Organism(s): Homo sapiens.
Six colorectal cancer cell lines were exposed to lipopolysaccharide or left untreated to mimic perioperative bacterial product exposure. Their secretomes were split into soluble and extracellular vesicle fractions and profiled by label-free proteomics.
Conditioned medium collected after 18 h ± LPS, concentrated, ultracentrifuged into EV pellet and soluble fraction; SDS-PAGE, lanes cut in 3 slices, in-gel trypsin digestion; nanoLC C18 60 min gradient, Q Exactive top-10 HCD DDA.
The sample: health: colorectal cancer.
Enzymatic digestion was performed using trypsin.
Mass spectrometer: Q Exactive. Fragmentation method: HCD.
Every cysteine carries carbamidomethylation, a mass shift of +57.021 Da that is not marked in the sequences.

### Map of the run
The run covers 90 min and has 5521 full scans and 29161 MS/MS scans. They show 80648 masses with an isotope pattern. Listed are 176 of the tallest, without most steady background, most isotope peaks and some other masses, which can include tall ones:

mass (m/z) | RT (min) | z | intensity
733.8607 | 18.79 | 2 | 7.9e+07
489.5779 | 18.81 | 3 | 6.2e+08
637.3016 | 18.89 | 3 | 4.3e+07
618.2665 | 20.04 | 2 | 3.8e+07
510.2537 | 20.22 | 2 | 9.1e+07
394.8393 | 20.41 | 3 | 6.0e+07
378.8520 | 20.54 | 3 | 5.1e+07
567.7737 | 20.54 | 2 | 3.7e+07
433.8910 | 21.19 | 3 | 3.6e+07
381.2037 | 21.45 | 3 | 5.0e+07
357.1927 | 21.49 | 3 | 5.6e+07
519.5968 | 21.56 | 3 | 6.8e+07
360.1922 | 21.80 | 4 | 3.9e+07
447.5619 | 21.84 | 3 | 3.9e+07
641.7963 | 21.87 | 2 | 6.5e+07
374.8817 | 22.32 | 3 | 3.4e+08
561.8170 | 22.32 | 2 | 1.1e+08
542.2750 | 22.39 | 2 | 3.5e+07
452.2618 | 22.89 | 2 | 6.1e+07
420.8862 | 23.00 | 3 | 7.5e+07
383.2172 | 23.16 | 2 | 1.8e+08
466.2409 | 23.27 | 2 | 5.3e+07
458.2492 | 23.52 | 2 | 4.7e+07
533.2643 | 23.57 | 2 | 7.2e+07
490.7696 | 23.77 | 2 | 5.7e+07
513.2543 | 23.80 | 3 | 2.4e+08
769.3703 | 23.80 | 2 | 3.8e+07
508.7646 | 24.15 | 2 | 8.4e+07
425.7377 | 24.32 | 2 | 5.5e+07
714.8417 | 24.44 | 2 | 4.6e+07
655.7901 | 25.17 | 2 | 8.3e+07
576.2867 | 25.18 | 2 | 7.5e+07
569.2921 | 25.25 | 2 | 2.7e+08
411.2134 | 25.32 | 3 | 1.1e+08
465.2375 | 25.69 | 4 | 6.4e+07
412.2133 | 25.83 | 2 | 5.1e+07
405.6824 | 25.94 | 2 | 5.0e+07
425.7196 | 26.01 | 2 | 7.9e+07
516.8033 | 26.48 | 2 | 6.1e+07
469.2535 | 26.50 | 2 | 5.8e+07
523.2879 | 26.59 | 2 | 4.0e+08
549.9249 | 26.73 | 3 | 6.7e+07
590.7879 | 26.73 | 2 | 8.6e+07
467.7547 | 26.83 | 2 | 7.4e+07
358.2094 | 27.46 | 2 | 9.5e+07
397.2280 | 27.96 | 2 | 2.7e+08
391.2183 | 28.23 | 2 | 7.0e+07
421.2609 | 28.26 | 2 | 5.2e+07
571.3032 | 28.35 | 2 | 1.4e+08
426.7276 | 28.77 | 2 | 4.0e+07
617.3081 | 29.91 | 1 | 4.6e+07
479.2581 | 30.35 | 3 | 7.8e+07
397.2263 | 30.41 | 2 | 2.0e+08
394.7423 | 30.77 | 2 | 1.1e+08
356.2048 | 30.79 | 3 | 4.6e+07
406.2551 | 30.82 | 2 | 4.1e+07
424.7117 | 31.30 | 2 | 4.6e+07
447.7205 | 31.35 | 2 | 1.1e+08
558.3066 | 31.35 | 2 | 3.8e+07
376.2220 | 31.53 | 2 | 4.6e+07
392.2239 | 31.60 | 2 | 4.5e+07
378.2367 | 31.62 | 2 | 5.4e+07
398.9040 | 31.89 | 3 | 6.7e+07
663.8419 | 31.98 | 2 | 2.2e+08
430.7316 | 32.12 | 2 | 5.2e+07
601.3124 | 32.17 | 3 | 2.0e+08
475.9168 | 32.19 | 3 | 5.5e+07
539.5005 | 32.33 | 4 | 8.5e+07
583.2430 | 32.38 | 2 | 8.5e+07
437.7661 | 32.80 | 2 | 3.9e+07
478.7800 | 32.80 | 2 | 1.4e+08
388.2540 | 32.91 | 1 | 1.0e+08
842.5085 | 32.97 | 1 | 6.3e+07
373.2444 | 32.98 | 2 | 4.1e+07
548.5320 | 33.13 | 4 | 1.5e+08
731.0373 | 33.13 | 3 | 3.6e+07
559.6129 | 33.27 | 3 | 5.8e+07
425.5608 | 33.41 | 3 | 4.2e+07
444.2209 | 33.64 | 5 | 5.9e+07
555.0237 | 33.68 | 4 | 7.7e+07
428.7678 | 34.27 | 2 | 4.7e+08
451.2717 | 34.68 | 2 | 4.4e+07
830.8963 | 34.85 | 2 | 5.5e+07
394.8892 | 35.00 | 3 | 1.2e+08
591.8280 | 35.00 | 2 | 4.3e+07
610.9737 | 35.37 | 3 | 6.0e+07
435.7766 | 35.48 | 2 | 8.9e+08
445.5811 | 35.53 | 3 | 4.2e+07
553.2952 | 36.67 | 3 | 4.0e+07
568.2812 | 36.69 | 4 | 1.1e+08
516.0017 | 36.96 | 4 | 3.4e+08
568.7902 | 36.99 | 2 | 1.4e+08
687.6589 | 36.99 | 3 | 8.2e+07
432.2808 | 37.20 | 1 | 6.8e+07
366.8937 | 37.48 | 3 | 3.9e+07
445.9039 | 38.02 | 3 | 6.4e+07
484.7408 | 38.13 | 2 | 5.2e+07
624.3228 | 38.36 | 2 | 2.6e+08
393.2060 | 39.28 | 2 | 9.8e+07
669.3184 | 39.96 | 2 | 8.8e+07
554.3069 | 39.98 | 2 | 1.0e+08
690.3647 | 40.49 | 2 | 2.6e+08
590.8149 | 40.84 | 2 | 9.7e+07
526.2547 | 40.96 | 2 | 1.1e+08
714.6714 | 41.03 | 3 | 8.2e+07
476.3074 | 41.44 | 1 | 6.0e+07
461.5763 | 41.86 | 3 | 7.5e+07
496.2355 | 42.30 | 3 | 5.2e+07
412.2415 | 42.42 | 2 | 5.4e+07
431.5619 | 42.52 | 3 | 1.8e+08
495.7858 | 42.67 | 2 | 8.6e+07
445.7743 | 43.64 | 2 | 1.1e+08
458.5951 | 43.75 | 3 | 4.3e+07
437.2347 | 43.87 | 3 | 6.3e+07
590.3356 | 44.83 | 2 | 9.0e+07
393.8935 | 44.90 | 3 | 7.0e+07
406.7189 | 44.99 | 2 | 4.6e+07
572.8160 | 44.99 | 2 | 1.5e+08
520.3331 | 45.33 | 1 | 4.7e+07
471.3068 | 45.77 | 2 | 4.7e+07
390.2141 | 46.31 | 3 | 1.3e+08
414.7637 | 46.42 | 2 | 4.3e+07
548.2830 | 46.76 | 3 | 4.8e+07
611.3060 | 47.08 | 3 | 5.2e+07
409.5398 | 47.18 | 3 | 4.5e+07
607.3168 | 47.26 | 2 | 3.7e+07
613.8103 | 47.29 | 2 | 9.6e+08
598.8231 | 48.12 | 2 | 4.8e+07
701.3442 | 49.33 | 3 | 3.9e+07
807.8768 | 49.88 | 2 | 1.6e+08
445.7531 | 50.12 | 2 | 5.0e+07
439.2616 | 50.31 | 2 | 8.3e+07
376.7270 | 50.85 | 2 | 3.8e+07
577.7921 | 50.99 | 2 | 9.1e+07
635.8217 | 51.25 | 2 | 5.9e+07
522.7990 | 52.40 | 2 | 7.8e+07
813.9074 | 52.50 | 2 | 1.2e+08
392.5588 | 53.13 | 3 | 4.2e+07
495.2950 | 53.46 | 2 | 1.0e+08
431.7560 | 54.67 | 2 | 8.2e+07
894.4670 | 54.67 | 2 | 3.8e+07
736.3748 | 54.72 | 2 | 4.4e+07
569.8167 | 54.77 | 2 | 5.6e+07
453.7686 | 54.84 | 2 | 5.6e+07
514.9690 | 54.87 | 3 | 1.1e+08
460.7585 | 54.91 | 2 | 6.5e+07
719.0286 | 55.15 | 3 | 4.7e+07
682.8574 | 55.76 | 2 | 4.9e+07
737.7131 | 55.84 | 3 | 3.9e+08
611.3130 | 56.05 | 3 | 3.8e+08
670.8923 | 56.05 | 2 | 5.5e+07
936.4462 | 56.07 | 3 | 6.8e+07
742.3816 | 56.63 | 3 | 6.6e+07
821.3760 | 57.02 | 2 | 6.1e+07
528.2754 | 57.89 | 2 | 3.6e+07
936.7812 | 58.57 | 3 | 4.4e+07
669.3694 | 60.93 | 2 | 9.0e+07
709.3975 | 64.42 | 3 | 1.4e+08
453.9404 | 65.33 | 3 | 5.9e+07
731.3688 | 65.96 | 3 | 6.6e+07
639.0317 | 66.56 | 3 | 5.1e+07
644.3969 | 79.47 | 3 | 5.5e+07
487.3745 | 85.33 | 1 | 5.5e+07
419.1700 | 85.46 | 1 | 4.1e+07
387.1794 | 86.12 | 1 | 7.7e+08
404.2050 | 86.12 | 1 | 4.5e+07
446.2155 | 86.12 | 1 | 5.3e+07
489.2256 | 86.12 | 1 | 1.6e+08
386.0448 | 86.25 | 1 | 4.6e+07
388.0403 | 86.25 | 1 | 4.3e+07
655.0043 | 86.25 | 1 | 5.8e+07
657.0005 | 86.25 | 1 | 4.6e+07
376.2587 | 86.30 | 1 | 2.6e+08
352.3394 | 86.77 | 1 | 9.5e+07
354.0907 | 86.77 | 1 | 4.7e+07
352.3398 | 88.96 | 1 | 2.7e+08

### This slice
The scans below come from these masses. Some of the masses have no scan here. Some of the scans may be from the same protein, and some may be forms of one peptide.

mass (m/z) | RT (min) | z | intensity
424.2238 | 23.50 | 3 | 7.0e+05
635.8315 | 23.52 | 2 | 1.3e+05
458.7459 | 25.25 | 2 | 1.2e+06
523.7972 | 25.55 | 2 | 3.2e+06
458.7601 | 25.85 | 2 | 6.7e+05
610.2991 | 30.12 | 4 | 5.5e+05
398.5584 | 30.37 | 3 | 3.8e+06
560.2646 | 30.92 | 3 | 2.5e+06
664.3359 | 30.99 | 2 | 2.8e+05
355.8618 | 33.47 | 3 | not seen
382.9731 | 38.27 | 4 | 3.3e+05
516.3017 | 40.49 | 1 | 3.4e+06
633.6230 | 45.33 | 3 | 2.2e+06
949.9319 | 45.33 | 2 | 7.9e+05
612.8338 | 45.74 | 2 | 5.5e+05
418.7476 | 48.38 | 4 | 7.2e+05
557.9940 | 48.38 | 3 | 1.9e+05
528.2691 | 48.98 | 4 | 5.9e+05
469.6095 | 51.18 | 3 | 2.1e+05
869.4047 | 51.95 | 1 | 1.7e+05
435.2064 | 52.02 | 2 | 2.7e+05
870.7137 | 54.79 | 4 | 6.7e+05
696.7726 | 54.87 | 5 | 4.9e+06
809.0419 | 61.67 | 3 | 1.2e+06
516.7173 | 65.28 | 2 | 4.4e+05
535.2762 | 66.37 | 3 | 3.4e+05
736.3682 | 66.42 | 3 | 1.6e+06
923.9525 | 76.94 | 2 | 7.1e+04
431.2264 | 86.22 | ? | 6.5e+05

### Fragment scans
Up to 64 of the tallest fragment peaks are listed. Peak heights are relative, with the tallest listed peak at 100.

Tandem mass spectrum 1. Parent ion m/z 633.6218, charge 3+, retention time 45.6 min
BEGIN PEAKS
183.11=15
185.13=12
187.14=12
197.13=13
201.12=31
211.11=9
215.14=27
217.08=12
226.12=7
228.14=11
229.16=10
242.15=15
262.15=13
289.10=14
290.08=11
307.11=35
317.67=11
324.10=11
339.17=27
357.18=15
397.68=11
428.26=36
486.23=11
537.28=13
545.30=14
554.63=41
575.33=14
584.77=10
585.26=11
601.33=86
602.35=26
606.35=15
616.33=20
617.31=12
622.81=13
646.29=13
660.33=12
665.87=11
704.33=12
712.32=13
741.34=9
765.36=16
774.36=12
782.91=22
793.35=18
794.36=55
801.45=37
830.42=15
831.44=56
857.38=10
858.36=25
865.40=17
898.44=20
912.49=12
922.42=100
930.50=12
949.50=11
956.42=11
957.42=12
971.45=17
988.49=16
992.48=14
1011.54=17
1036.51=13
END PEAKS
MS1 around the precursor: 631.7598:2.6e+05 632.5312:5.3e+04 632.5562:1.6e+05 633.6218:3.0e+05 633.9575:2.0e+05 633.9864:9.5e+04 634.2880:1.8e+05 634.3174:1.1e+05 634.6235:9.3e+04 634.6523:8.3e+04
Marked peaks:
537.28,y4
317.67,y5++ +P
794.36,y6 +C
397.68,y6++
865.40,y7 +A
922.42,y8 +G
357.18,b3 +EVQ
704.33,b6 +VTM[+15.9949]
616.33,y5-H2O
617.31,y5-NH3
211.11,b2-H2O
339.17,b3-H2O
201.12,a2
242.15,IGA internal
289.10,GAC internal
Ranked matches:
1. EVQVTM[+15.9949]CIGACPSQFR [90%]
From: Growth/differentiation factor 15 (GDF15, Q99988)

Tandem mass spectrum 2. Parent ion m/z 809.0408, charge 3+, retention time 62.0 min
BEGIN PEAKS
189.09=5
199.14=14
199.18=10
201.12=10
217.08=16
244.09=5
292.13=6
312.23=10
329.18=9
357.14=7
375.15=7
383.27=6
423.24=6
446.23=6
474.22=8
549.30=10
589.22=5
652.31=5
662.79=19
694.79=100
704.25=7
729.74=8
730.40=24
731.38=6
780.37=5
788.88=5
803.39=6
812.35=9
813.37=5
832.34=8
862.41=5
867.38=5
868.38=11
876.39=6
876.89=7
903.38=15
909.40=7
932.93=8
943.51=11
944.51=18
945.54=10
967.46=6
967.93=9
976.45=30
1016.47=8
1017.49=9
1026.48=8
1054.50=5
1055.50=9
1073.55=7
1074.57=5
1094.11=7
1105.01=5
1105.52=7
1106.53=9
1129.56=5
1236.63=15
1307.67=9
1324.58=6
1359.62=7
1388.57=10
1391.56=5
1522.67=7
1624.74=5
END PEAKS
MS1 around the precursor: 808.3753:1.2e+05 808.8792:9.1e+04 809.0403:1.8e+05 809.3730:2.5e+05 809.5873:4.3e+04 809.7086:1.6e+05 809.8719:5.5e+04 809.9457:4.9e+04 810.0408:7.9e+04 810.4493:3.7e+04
Marked peaks:
292.13,y2 +CI
589.22,y4 +CH
704.25,y5 +D
832.34,y6 +K
903.38,y7 +A
1016.47,y8 +L
1129.56,y9 +L
1359.62,y11 +DD
1522.67,y12 +Y
876.39,y14++ +QT
932.93,y15++ +L
976.45,y16++ +S
1054.50,y18++ +GV
1105.01,y19++ +T
217.08,b2 +TD
375.15,b4 +TG
474.22,b5 +V
867.38,y14-H2O++
967.93,y16-NH3++
357.14,b4-H2O
189.09,a2
446.23,a5
329.18,SLQ internal
876.89,y14++ isotope
1105.52,y19++ isotope
Ranked matches:
1. TDTGVSLQTYDDLLAKDCHCI [99%]
From: Growth/differentiation factor 15 (GDF15, Q99988)
Probably co-isolated: IIPGFM[+15.9949]CQGGDFTR (2+), giving y3 423.24, y6 652.31, y7 780.37, y12 1388.57

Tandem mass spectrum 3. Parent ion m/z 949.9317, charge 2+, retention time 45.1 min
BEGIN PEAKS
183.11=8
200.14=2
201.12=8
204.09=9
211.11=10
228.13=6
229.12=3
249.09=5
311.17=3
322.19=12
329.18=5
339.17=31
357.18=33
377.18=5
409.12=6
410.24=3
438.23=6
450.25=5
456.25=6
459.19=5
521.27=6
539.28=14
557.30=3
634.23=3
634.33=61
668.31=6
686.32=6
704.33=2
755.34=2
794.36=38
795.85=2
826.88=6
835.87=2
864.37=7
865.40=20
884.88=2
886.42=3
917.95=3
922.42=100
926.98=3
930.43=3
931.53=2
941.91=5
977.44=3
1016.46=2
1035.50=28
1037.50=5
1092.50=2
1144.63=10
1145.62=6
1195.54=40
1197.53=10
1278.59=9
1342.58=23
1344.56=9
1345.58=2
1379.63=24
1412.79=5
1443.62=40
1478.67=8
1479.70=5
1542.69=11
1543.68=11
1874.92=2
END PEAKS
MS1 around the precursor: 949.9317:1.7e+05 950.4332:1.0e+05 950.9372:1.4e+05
Same neutral mass as scan 1, at another charge. The peaks in common include scan 1's b3, b6, y6, y7 and y8.
Marked peaks:
322.19,y2 +FR
450.25,y3 +Q
634.33,y5 +PS
794.36,y6 +C
865.40,y7 +A
922.42,y8 +G
1035.50,y9 +I
1195.54,y10 +C
1342.58,y11 +M[+15.9949]
1443.62,y12 +T
1542.69,y13 +V
835.87,y14++ +Q
229.12,b2 +EV
357.18,b3 +Q
456.25,b4 +V
557.30,b5 +T
704.33,b6 +M[+15.9949]
977.44,b8 +CI
1379.63,y12-CH4SO
826.88,y14-H2O++
211.11,b2-H2O
339.17,b3-H2O
438.23,b4-H2O
539.28,b5-H2O
686.32,b6-H2O
1016.46,b9-H2O
201.12,a2
329.18,a3
200.14,VQ-CO internal
228.13,VQ internal
249.09,TM[+15.9949] internal
409.12,TM[+15.9949]C internal
Ranked matches:
1. EVQVTM[+15.9949]CIGACPSQFR [99%]
From: Growth/differentiation factor 15 (GDF15, Q99988)

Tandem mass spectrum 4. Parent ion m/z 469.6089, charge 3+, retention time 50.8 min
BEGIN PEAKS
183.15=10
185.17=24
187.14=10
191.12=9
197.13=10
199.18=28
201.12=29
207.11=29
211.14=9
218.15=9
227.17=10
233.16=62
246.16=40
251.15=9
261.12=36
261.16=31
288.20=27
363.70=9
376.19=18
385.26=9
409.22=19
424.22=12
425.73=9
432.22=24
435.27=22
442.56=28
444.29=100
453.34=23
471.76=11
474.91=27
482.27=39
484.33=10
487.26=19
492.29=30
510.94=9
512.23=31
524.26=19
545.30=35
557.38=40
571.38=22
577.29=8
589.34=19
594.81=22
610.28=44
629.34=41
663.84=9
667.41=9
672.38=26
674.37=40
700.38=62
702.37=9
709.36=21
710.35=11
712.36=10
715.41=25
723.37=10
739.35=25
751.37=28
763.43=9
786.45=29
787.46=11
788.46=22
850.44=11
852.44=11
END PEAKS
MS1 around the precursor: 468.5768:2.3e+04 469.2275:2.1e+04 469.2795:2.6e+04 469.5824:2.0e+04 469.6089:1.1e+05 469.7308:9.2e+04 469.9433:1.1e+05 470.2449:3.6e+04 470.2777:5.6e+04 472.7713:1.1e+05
Marked peaks:
444.29,y4
557.38,y5 +L
751.37,b7
376.19,b7++
850.44,b8 +V
425.73,b8++
482.27,b9++ +L
Ranked matches:
1. AKDHGLEVLGLVR [90%]
From: U8 snoRNA-decapping enzyme (NUDT16, Q96DE0)

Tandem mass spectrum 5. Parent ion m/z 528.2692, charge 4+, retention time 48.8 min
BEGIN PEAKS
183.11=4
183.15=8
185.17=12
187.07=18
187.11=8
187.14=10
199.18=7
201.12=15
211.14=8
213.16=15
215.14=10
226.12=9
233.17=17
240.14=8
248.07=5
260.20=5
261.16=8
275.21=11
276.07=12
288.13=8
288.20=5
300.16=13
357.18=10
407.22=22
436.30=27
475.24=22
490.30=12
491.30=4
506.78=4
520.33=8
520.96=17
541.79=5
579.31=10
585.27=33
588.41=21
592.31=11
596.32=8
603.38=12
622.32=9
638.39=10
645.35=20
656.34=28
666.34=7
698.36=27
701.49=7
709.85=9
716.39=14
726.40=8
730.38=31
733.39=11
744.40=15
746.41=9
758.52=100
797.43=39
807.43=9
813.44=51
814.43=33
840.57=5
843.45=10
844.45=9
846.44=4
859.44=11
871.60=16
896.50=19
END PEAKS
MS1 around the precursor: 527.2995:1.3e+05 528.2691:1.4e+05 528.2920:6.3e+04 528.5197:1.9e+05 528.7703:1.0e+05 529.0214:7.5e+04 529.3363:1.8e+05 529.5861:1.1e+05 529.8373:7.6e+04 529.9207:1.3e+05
Marked peaks:
475.24,y3 +YHR
645.35,y5 +GI
716.39,y6 +A
813.44,y7 +P
407.22,y7++
666.34,y17+++
261.16,b2 +IF
233.17,a2
Ranked matches:
1. IFM[+15.9949]EKGDM[+15.9949]VTLPAGIYHR [90%]
From: Acireductone dioxygenase (ADI1, Q9BV57)

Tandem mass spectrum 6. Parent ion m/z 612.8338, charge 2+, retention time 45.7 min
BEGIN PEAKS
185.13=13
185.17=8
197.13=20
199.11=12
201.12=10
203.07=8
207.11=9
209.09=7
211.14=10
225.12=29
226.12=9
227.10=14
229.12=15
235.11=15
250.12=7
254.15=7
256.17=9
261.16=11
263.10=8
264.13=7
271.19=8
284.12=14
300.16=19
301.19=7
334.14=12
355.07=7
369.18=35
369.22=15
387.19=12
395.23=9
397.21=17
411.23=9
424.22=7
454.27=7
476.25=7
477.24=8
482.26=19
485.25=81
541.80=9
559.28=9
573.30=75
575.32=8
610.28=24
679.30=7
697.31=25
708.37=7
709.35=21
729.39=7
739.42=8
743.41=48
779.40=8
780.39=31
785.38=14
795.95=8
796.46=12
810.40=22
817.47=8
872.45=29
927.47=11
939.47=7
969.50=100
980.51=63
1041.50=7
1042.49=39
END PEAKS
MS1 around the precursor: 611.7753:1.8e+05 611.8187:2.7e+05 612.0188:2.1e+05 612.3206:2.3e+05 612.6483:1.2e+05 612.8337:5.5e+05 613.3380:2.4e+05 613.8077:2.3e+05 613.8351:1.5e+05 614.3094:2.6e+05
Marked peaks:
476.25,y4
573.30,y5 +P
743.41,y7 +GL
872.45,y8 +E
969.50,y9 +P
485.25,y9++
541.80,y10++ +L
256.17,b3 +AAL
482.26,b5 +PE
454.27,a5
284.12,PEG internal
300.16,EGL internal
397.21,LPEG internal
411.23,ALPE internal
Ranked matches:
1. AALPEGLPE[+14.0157]ASR [90%]
From: Growth/differentiation factor 15 (GDF15, Q99988)

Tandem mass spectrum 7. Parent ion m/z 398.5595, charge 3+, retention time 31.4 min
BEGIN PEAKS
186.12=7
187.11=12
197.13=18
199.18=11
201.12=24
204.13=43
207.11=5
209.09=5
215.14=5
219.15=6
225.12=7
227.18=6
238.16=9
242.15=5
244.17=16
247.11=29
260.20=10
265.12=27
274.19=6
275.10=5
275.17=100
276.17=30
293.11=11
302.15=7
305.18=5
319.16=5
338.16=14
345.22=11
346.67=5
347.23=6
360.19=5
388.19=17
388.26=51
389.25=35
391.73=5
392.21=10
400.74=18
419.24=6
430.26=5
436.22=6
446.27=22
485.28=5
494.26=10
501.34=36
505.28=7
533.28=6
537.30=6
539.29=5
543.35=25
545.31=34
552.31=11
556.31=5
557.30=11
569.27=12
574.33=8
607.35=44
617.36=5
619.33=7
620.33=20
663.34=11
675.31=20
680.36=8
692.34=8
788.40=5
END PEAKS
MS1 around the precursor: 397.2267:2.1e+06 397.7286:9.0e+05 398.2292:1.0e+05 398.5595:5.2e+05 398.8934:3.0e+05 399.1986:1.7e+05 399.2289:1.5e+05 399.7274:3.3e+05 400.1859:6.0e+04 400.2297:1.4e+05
Marked peaks:
276.17,y2 +TR
389.25,y3 +L
617.36,y5 +DL
533.28,y8++ +RYE
692.34,b5
346.67,b5++
186.12,y3-H2O++
430.26,b3-H2O
675.31,b5-NH3
338.16,b5-NH3++
788.40,b6-NH3
Ranked matches:
1. KRYEDLLTR [90%]
From: Growth/differentiation factor 15 (GDF15, Q99988)

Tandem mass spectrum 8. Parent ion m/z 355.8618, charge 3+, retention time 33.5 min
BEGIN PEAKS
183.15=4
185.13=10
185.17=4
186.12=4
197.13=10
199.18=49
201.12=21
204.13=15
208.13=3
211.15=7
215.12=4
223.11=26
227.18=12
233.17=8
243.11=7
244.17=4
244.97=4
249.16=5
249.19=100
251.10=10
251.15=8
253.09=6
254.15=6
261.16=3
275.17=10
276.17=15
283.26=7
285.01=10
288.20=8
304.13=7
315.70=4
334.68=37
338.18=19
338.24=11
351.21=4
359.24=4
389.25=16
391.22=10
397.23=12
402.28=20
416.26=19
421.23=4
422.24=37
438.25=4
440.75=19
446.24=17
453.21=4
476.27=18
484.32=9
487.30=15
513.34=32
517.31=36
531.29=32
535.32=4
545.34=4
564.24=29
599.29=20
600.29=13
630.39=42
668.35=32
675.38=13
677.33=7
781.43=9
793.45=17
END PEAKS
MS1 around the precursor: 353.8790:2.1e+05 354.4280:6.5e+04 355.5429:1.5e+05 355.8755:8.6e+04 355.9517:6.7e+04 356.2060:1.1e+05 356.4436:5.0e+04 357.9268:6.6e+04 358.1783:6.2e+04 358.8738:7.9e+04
Compared with scan 7, the neutral mass is about 128.09 Da lighter. The peaks in common include scan 7's y2 and y3. Shifted by that mass: scan 7's b5 to 564.24 (b4 here).
Marked peaks:
276.17,y2 +TR
389.25,y3 +L
564.24,b4
677.33,b5 +L
186.12,y3-H2O++
484.32,y4-H2O
421.23,a3
Ranked matches:
1. RYEDLLTR [80%]
From: Growth/differentiation factor 15 (GDF15, Q99988), if the peptide is right

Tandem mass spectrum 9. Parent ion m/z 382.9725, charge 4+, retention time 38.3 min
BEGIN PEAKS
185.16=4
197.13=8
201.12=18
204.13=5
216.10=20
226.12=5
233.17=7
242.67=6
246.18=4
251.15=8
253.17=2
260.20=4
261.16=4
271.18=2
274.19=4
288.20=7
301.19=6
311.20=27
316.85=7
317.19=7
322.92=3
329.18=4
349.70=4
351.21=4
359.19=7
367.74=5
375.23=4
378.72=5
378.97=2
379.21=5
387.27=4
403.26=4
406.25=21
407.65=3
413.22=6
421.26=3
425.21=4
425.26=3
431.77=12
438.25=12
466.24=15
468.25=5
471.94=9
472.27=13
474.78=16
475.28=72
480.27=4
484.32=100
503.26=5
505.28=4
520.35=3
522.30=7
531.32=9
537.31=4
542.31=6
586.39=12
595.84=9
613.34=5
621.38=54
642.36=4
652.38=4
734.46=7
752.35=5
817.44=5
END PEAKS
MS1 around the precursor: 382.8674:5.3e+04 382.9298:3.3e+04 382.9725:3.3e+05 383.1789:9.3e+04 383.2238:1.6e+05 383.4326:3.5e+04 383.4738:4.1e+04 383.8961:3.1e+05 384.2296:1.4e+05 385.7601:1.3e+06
Marked peaks:
317.19,y3 +AAR
542.31,y5 +PQ
349.70,y6++ +R
406.25,y7++ +L
474.78,y8++ +H
316.85,y8+++
531.32,y9++ +L
595.84,y10++ +E
652.38,y11++ +L
226.12,b2 +PQ
468.25,b4 +LE
378.72,parent-NH3++++
378.97,parent-NH3++++ isotope
Ranked matches:
1. PQLELHLRPQAAR [99%]
From: Growth/differentiation factor 15 (GDF15, Q99988)

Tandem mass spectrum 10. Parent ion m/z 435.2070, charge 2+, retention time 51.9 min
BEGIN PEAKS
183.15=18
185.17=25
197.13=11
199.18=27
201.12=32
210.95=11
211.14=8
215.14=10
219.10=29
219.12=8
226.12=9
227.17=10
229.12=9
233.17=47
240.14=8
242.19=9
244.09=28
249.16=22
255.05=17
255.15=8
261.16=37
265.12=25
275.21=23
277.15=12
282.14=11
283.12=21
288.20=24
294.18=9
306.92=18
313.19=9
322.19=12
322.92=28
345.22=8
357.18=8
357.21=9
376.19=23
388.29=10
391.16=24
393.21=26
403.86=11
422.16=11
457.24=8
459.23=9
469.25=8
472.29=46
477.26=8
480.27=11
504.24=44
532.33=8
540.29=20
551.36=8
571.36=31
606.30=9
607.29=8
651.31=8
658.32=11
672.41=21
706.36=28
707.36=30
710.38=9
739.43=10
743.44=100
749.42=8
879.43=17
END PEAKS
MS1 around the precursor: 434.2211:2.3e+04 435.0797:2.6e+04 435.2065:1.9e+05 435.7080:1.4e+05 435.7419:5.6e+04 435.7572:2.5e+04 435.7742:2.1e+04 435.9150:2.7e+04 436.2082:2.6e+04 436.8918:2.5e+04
Marked peaks:
219.10,y2 +AE
261.16,b2 +FL
376.19,b3 +D
504.24,b4 +Q
651.31,b5 +F
233.17,a2
Ranked matches:
1. FLDQFAE [95%]
From: Esterase OVCA2 (OVCA2, Q8WZ82)

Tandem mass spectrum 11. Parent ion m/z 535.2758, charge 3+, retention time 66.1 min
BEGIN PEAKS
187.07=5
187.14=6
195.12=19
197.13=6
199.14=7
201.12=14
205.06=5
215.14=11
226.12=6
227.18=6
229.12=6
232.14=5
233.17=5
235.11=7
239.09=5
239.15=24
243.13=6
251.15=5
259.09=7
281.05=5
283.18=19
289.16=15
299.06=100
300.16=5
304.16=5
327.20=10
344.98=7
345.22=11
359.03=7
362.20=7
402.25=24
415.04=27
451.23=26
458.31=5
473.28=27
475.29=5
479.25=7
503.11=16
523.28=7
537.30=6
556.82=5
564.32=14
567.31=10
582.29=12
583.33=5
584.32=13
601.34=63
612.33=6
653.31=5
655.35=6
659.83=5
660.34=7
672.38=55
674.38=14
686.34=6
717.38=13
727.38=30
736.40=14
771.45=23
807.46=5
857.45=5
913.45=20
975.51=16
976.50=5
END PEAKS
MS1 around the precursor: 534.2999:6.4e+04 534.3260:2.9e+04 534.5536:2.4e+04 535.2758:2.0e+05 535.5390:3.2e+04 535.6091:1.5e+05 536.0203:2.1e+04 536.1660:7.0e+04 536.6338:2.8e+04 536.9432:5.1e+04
Marked peaks:
289.16,y2 +NR
402.25,y3 +L
473.28,y4 +A
601.34,y5 +Q
672.38,y6 +A
771.45,y7 +V
975.51,y9 +GM[+15.9949]
300.16,b3 +GLE
686.34,b7
584.32,y5-NH3
655.35,y6-NH3
451.23,y8-NH3++
Ranked matches:
1. GLEESLGM[+15.9949]VAQALNR [99%]
From: Esterase OVCA2 (OVCA2, Q8WZ82)

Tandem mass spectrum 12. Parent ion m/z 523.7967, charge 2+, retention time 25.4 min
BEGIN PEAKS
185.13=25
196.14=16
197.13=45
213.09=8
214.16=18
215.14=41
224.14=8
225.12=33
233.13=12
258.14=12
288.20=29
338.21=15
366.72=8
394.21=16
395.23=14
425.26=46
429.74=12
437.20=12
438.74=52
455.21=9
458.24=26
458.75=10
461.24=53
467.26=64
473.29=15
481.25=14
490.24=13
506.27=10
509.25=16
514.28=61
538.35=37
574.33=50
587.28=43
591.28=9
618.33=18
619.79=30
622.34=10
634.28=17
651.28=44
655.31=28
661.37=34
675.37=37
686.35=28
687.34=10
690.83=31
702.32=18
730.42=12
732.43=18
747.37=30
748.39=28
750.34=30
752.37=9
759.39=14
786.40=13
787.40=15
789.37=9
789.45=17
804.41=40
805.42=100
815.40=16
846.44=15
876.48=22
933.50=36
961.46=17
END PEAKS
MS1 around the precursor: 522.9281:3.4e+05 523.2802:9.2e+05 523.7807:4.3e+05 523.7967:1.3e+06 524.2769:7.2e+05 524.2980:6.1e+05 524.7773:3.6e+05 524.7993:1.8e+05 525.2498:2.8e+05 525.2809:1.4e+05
Marked peaks:
288.20,y2 +LR
425.26,y3 +H
538.35,y4 +L
338.21,y5++ +H
732.43,y6 +G
366.72,y6++
789.45,y7 +G
395.23,y7++
876.48,y8 +S
438.74,y8++
933.50,y9 +G
467.26,y9++
258.14,b3 +LGS
509.25,b6 +GGH
622.34,b7 +L
759.39,b8 +H
429.74,y8-H2O++
481.25,a6
Ranked matches:
1. LGSGGHLHLR [99%]
From: Growth/differentiation factor 15 (GDF15, Q99988)

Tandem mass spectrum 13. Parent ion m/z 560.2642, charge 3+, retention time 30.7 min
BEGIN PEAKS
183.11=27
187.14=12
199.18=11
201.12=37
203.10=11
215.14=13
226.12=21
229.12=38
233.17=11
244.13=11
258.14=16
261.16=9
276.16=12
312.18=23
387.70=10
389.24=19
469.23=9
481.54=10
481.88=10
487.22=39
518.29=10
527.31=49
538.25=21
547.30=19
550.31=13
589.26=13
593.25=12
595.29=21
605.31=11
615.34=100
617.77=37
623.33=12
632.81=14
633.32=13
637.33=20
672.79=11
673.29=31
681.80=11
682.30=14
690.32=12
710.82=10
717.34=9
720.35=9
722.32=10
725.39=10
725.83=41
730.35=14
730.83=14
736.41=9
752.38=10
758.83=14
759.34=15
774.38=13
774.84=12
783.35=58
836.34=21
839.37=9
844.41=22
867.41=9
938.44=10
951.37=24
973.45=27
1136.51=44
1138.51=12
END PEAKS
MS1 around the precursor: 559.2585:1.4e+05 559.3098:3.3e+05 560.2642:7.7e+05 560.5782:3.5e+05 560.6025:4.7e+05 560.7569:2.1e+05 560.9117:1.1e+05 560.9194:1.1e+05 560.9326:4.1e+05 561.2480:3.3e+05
Marked peaks:
276.16,y2 +EK
389.24,y3 +L
518.29,y4 +E
615.34,y5 +P
844.41,y7 +ND
973.45,y8 +E
1136.51,y9 +Y
632.81,y10++ +K
690.32,y11++ +D
725.83,y12++ +A
783.35,y13++ +D
229.12,b2 +LD
258.14,y2-H2O
681.80,y11-NH3++
774.84,y13-NH3++
201.12,a2
244.13,DK internal
469.23,PELE internal
682.30,y11-NH3++ isotope
Ranked matches:
1. LDADKYENDPELEK [99%]
From: Acireductone dioxygenase (ADI1, Q9BV57)

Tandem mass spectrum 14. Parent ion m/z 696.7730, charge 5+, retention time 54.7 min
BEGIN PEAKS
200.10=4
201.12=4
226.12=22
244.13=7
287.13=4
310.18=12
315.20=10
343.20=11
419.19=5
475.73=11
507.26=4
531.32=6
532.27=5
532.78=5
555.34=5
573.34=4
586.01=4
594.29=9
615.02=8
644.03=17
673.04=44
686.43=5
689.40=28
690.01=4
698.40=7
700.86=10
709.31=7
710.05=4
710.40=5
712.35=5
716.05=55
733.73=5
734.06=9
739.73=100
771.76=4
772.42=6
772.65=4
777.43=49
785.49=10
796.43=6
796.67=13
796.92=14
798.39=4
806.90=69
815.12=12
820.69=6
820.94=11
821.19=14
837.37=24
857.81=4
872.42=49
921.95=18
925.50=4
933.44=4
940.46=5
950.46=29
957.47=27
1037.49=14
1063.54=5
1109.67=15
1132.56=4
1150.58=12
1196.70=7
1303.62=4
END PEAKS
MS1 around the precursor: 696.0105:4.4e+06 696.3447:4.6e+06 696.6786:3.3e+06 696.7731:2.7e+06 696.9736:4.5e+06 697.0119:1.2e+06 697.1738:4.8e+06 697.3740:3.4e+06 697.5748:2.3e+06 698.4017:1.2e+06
Marked peaks:
698.40,y6
531.32,y9++ +LHL
586.01,y15+++
615.02,y16+++ +S
644.03,y17+++ +S
673.04,y18+++ +S
716.05,y19+++ +E
739.73,y20+++ +A
777.43,y21+++ +L
815.12,y22+++ +L
857.81,y23+++ +Q
201.12,b2 +LS
1037.49,b10
1150.58,b11 +L
1132.56,b11-H2O
507.26,PPPSQ internal
594.29,PPPSQS internal
Ranked matches:
1. LSPPPSQSDQLLAESSSARPQLELHLRPQAAR [90%]
From: Growth/differentiation factor 15 (GDF15, Q99988)
Probably co-isolated: ATAVMPDGQFKDISLSDYK (3+), giving b3 244.13, y2 310.18, b4 343.20, y6 712.35, y8 940.46

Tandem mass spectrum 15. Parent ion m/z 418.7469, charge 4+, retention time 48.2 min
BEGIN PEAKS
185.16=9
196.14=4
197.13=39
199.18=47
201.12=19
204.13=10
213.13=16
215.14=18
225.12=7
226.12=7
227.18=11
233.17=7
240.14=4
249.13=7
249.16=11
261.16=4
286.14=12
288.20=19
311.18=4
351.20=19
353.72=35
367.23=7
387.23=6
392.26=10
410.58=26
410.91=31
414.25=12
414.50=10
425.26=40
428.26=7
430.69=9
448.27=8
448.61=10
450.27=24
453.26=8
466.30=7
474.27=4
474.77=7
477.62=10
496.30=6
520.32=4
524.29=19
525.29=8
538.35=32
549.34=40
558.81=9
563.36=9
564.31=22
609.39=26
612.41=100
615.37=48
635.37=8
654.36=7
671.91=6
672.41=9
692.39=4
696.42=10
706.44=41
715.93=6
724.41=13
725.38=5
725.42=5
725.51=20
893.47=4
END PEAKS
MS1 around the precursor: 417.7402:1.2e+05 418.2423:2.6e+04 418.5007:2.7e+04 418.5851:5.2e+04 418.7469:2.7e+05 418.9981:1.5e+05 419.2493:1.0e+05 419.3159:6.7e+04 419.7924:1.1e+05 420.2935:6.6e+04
Marked peaks:
288.20,y2 +LR
425.26,y3 +H
213.13,y3++
538.35,y4 +L
609.39,y5 +A
706.44,y6 +P
353.72,y6++
615.37,y11++
410.58,y11+++
671.91,y12++ +L
448.27,y12+++
225.12,b2-H2O
474.77,b9-H2O++
558.81,b11-H2O++
215.14,a2
414.25,parent-H2O++++
240.14,APA internal
428.26,SLAR internal
453.26,ARPQ internal
410.91,y11+++ isotope
414.50,parent-H2O++++ isotope
448.61,y12+++ isotope
672.41,y12++ isotope
Ranked matches:
1. Q[+0.9840]LSLARPQAPALHLR [90%]
From: Growth/differentiation factor 15 (GDF15, Q99988)

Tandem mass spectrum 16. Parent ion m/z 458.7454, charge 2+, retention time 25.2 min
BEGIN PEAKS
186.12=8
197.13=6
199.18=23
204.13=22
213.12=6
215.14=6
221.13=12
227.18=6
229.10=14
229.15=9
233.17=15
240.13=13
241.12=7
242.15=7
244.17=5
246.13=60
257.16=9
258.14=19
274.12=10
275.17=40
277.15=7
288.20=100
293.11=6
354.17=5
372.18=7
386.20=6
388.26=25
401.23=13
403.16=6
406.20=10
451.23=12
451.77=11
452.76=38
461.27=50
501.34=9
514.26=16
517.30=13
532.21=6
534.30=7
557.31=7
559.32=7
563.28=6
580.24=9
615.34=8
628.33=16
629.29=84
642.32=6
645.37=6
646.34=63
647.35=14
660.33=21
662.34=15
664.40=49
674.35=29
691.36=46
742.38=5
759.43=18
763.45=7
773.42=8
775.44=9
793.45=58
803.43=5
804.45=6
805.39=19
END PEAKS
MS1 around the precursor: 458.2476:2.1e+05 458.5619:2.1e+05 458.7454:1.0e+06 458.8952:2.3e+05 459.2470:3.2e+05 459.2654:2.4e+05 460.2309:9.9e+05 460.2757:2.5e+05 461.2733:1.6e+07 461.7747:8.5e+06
Marked peaks:
288.20,y2 +LR
401.23,y6++
514.26,b4
629.29,b5 +D
742.38,b6 +L
386.20,y3-NH3
628.33,y5-NH3
Ranked matches:
1. DRELDLR [80%]

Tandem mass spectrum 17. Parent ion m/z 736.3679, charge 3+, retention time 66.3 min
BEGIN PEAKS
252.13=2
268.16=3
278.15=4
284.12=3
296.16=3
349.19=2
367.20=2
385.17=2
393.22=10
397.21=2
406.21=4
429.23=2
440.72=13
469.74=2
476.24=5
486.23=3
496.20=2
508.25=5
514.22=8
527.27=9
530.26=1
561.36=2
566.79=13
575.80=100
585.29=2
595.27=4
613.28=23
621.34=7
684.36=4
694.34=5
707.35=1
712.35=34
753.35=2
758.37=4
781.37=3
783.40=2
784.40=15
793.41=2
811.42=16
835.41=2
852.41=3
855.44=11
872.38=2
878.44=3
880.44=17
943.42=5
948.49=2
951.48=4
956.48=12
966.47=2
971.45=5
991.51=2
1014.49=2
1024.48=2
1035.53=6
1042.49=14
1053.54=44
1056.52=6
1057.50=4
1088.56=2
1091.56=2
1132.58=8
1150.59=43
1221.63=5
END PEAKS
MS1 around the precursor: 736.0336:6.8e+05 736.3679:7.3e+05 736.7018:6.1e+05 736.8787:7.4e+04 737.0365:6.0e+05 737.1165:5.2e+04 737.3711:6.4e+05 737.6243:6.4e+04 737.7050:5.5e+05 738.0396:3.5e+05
Marked peaks:
943.42,y7
1042.49,y8 +V
1053.54,y17++
1035.53,b9
1024.48,y8-H2O
Ranked matches:
1. VTGYLIEMQKVDQHEWTK at M+2 [35%]
2. M[+15.9949]RDFKVTGLTEGLEYEFR [15%]
More than one peptide fits the precursor and some of the fragments.
From: Titin (TTN, Q8WZ42), if the peptide is right

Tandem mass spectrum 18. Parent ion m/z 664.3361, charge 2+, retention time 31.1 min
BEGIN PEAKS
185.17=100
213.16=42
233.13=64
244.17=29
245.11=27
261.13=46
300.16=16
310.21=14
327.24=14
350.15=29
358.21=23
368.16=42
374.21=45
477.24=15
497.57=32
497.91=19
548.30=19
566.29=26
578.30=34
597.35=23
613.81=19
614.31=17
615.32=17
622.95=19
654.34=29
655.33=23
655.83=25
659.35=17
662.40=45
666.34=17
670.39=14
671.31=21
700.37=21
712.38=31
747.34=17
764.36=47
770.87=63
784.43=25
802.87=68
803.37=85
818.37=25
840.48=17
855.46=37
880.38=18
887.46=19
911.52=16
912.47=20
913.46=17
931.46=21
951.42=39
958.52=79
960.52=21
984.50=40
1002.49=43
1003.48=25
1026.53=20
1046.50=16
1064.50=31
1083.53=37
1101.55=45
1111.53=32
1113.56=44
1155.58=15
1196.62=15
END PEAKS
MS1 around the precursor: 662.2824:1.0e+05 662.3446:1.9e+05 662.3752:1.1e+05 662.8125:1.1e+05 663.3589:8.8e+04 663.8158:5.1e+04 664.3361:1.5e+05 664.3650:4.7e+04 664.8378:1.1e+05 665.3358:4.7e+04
Marked peaks:
597.35,y4
712.38,y5 +D
840.48,y6 +K
911.52,y7 +A
1026.53,y8 +D
1155.58,y9 +E
578.30,y9++
613.81,y10++ +A
655.33,parent-H2O++
655.83,parent-NH3++
Ranked matches:
1. TAEDAKDFFKR [90%]
From: Prefoldin subunit 5 (PFDN5, Q99471)

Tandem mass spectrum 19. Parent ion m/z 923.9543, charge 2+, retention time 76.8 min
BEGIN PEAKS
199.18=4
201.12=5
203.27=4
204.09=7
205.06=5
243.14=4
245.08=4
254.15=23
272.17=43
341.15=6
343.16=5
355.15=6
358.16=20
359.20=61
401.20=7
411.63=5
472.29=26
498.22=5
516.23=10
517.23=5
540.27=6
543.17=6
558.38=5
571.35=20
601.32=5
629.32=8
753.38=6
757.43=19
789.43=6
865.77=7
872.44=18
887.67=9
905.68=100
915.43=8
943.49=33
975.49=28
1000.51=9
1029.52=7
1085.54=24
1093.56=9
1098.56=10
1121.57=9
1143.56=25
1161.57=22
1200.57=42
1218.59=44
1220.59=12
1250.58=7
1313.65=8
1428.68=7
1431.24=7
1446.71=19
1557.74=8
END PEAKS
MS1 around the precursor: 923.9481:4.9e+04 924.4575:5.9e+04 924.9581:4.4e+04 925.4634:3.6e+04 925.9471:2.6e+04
Marked peaks:
272.17,y2 +PR
359.20,y3 +S
472.29,y4 +L
571.35,y5 +V
757.43,y6 +W
943.49,y8 +AD
1161.57,y9 +W[+31.9898]
1218.59,y10 +G
1446.71,y12 +DL
401.20,b4
516.23,b5 +D
629.32,b6 +L
1143.56,y9-H2O
1200.57,y10-H2O
1313.65,y11-H2O
1428.68,y12-H2O
254.15,b3-H2O
498.22,b5-H2O
1557.74,b14-H2O
601.32,a6
915.43,parent-NH3++
201.12,SL internal
243.14,LE internal
245.08,ED internal
358.16,LED internal
Ranked matches:
1. ASLEDLGW[+31.9898]ADWVLSPR [45%]
2. ASLEDLGWADW[+31.9898]VLSPR [40%]
The peaks do not settle the modification site.
From: Growth/differentiation factor 15 (GDF15, Q99988)

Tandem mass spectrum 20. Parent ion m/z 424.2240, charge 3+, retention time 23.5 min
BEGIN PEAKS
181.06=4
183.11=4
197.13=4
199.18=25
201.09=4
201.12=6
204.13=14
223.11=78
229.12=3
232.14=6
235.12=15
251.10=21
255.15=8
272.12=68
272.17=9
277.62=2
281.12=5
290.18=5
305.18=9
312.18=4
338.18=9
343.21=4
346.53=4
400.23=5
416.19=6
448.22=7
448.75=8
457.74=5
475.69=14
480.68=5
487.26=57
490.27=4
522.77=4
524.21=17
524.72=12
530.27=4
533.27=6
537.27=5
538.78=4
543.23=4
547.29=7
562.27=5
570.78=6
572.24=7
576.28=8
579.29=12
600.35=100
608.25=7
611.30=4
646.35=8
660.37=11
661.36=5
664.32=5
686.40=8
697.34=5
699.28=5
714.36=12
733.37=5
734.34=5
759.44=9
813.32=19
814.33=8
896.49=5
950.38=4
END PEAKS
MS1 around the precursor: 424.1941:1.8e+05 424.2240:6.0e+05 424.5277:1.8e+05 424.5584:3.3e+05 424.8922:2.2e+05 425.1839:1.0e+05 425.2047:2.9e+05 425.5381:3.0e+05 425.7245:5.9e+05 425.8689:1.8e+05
Marked peaks:
204.13,y2 +GK
305.18,y3 +T
660.37,y6 +NIQ
759.44,y7 +V
896.49,y8 +H
448.75,y8++
579.29,y10++ +NM[+15.9949]
611.30,b5
547.29,y10-CH4SO++
570.78,y10-NH3++
Ranked matches:
1. LNM[+15.9949]HVNIQTGK [90%]
From: Amyloid beta precursor like protein 2 (APLP2, Q06481)

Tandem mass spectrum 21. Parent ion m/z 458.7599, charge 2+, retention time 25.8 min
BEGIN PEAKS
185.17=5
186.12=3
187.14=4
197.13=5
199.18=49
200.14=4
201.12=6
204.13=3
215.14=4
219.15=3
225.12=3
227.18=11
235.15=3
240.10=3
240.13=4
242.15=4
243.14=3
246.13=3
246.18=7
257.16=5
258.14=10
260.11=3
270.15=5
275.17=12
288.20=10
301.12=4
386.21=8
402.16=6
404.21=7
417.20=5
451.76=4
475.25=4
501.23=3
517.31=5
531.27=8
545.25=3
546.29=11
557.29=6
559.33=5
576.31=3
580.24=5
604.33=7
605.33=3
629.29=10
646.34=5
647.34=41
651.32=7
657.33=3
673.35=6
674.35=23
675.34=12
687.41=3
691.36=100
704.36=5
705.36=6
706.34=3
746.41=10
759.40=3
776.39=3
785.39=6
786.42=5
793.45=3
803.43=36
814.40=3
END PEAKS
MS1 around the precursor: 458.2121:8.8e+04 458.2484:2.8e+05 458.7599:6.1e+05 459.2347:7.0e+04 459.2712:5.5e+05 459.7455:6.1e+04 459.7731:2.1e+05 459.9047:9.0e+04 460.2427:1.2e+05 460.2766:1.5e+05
Marked peaks:
246.18,y2 +VK
475.25,y4 +ND
546.29,y5 +A
647.34,y6 +T
746.41,y7 +V
803.43,y8 +G
Ranked matches:
1. LGVTANDVK [99%]
From: Malate dehydrogenase, cytoplasmic (MDH1, P40925)

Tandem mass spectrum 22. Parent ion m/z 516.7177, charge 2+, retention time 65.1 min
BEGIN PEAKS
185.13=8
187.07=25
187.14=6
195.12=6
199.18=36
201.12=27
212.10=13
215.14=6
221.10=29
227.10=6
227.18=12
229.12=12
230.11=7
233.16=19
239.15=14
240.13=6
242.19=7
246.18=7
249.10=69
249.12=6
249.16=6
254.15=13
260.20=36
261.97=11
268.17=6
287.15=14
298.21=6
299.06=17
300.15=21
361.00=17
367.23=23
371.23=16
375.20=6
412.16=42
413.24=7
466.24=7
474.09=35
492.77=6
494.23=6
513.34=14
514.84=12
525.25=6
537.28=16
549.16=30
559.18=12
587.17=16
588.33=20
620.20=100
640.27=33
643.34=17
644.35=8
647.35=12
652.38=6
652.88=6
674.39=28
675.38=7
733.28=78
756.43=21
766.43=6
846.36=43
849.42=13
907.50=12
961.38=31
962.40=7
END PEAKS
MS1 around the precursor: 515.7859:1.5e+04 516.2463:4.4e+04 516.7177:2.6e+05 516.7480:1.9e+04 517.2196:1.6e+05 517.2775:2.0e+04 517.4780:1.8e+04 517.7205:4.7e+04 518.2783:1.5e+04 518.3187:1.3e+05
Marked peaks: nothing assigned
Ranked matches: no reliable match

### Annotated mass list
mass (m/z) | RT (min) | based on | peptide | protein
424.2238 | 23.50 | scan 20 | LNM[+15.9949]HVNIQTGK | APLP2
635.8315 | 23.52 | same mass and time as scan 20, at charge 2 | LNM[+15.9949]HVNIQTGK | APLP2
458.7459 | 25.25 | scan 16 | DRELDLR (uncertain) | -
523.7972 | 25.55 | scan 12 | LGSGGHLHLR | GDF15
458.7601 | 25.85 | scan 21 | LGVTANDVK | MDH1
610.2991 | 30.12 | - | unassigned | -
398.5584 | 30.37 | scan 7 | KRYEDLLTR | GDF15
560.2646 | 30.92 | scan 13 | LDADKYENDPELEK | ADI1
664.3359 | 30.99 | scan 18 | TAEDAKDFFKR | PFDN5
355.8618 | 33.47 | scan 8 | RYEDLLTR (uncertain) | GDF15, if the peptide is right
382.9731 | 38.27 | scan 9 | PQLELHLRPQAAR | GDF15
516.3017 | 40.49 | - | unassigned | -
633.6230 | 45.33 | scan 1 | EVQVTM[+15.9949]CIGACPSQFR | GDF15
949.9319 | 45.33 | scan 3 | EVQVTM[+15.9949]CIGACPSQFR | GDF15
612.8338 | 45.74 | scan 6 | AALPEGLPE[+14.0157]ASR | GDF15
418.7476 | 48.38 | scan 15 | Q[+0.9840]LSLARPQAPALHLR | GDF15
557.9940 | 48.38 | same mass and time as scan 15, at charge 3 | Q[+0.9840]LSLARPQAPALHLR | GDF15
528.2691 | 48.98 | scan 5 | IFM[+15.9949]EKGDM[+15.9949]VTLPAGIYHR | ADI1
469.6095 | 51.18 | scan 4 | AKDHGLEVLGLVR | NUDT16
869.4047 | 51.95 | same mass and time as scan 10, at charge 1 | FLDQFAE | OVCA2
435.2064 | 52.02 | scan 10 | FLDQFAE | OVCA2
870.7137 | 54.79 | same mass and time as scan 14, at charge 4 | LSPPPSQSDQLLAESSSARPQLELHLRPQAAR | GDF15
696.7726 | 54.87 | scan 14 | LSPPPSQSDQLLAESSSARPQLELHLRPQAAR | GDF15
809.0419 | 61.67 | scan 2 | TDTGVSLQTYDDLLAKDCHCI | GDF15
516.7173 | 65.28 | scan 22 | unassigned | -
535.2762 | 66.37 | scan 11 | GLEESLGM[+15.9949]VAQALNR | OVCA2
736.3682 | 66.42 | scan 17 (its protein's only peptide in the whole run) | VTGYLIEMQKVDQHEWTK at M+2 (only a guess) | TTN, if the peptide is right (rests on one peptide)
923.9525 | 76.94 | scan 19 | ASLEDLGW[+31.9898]ADWVLSPR (site uncertain) | GDF15
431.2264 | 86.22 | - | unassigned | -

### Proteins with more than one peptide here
- Scans 1, 2, 3, 6, 7, 9, 12, 14, 15 and 19: 9 peptides of Growth/differentiation factor 15 (GDF15, Q99988). These scans cover residues 58-66, 95-104, 108-119, 144-190, 218-249 and 288-308 of its 308 residues. Scan 8 may belong here too.
- Scans 5 and 13: 2 peptides of Acireductone dioxygenase (ADI1, Q9BV57). These scans cover residues 41-54 and 117-134 of its 179 residues.
- Scans 10 and 11: 2 peptides of Esterase OVCA2 (OVCA2, Q8WZ82). These scans cover residues 94-108 and 221-227 of its 227 residues.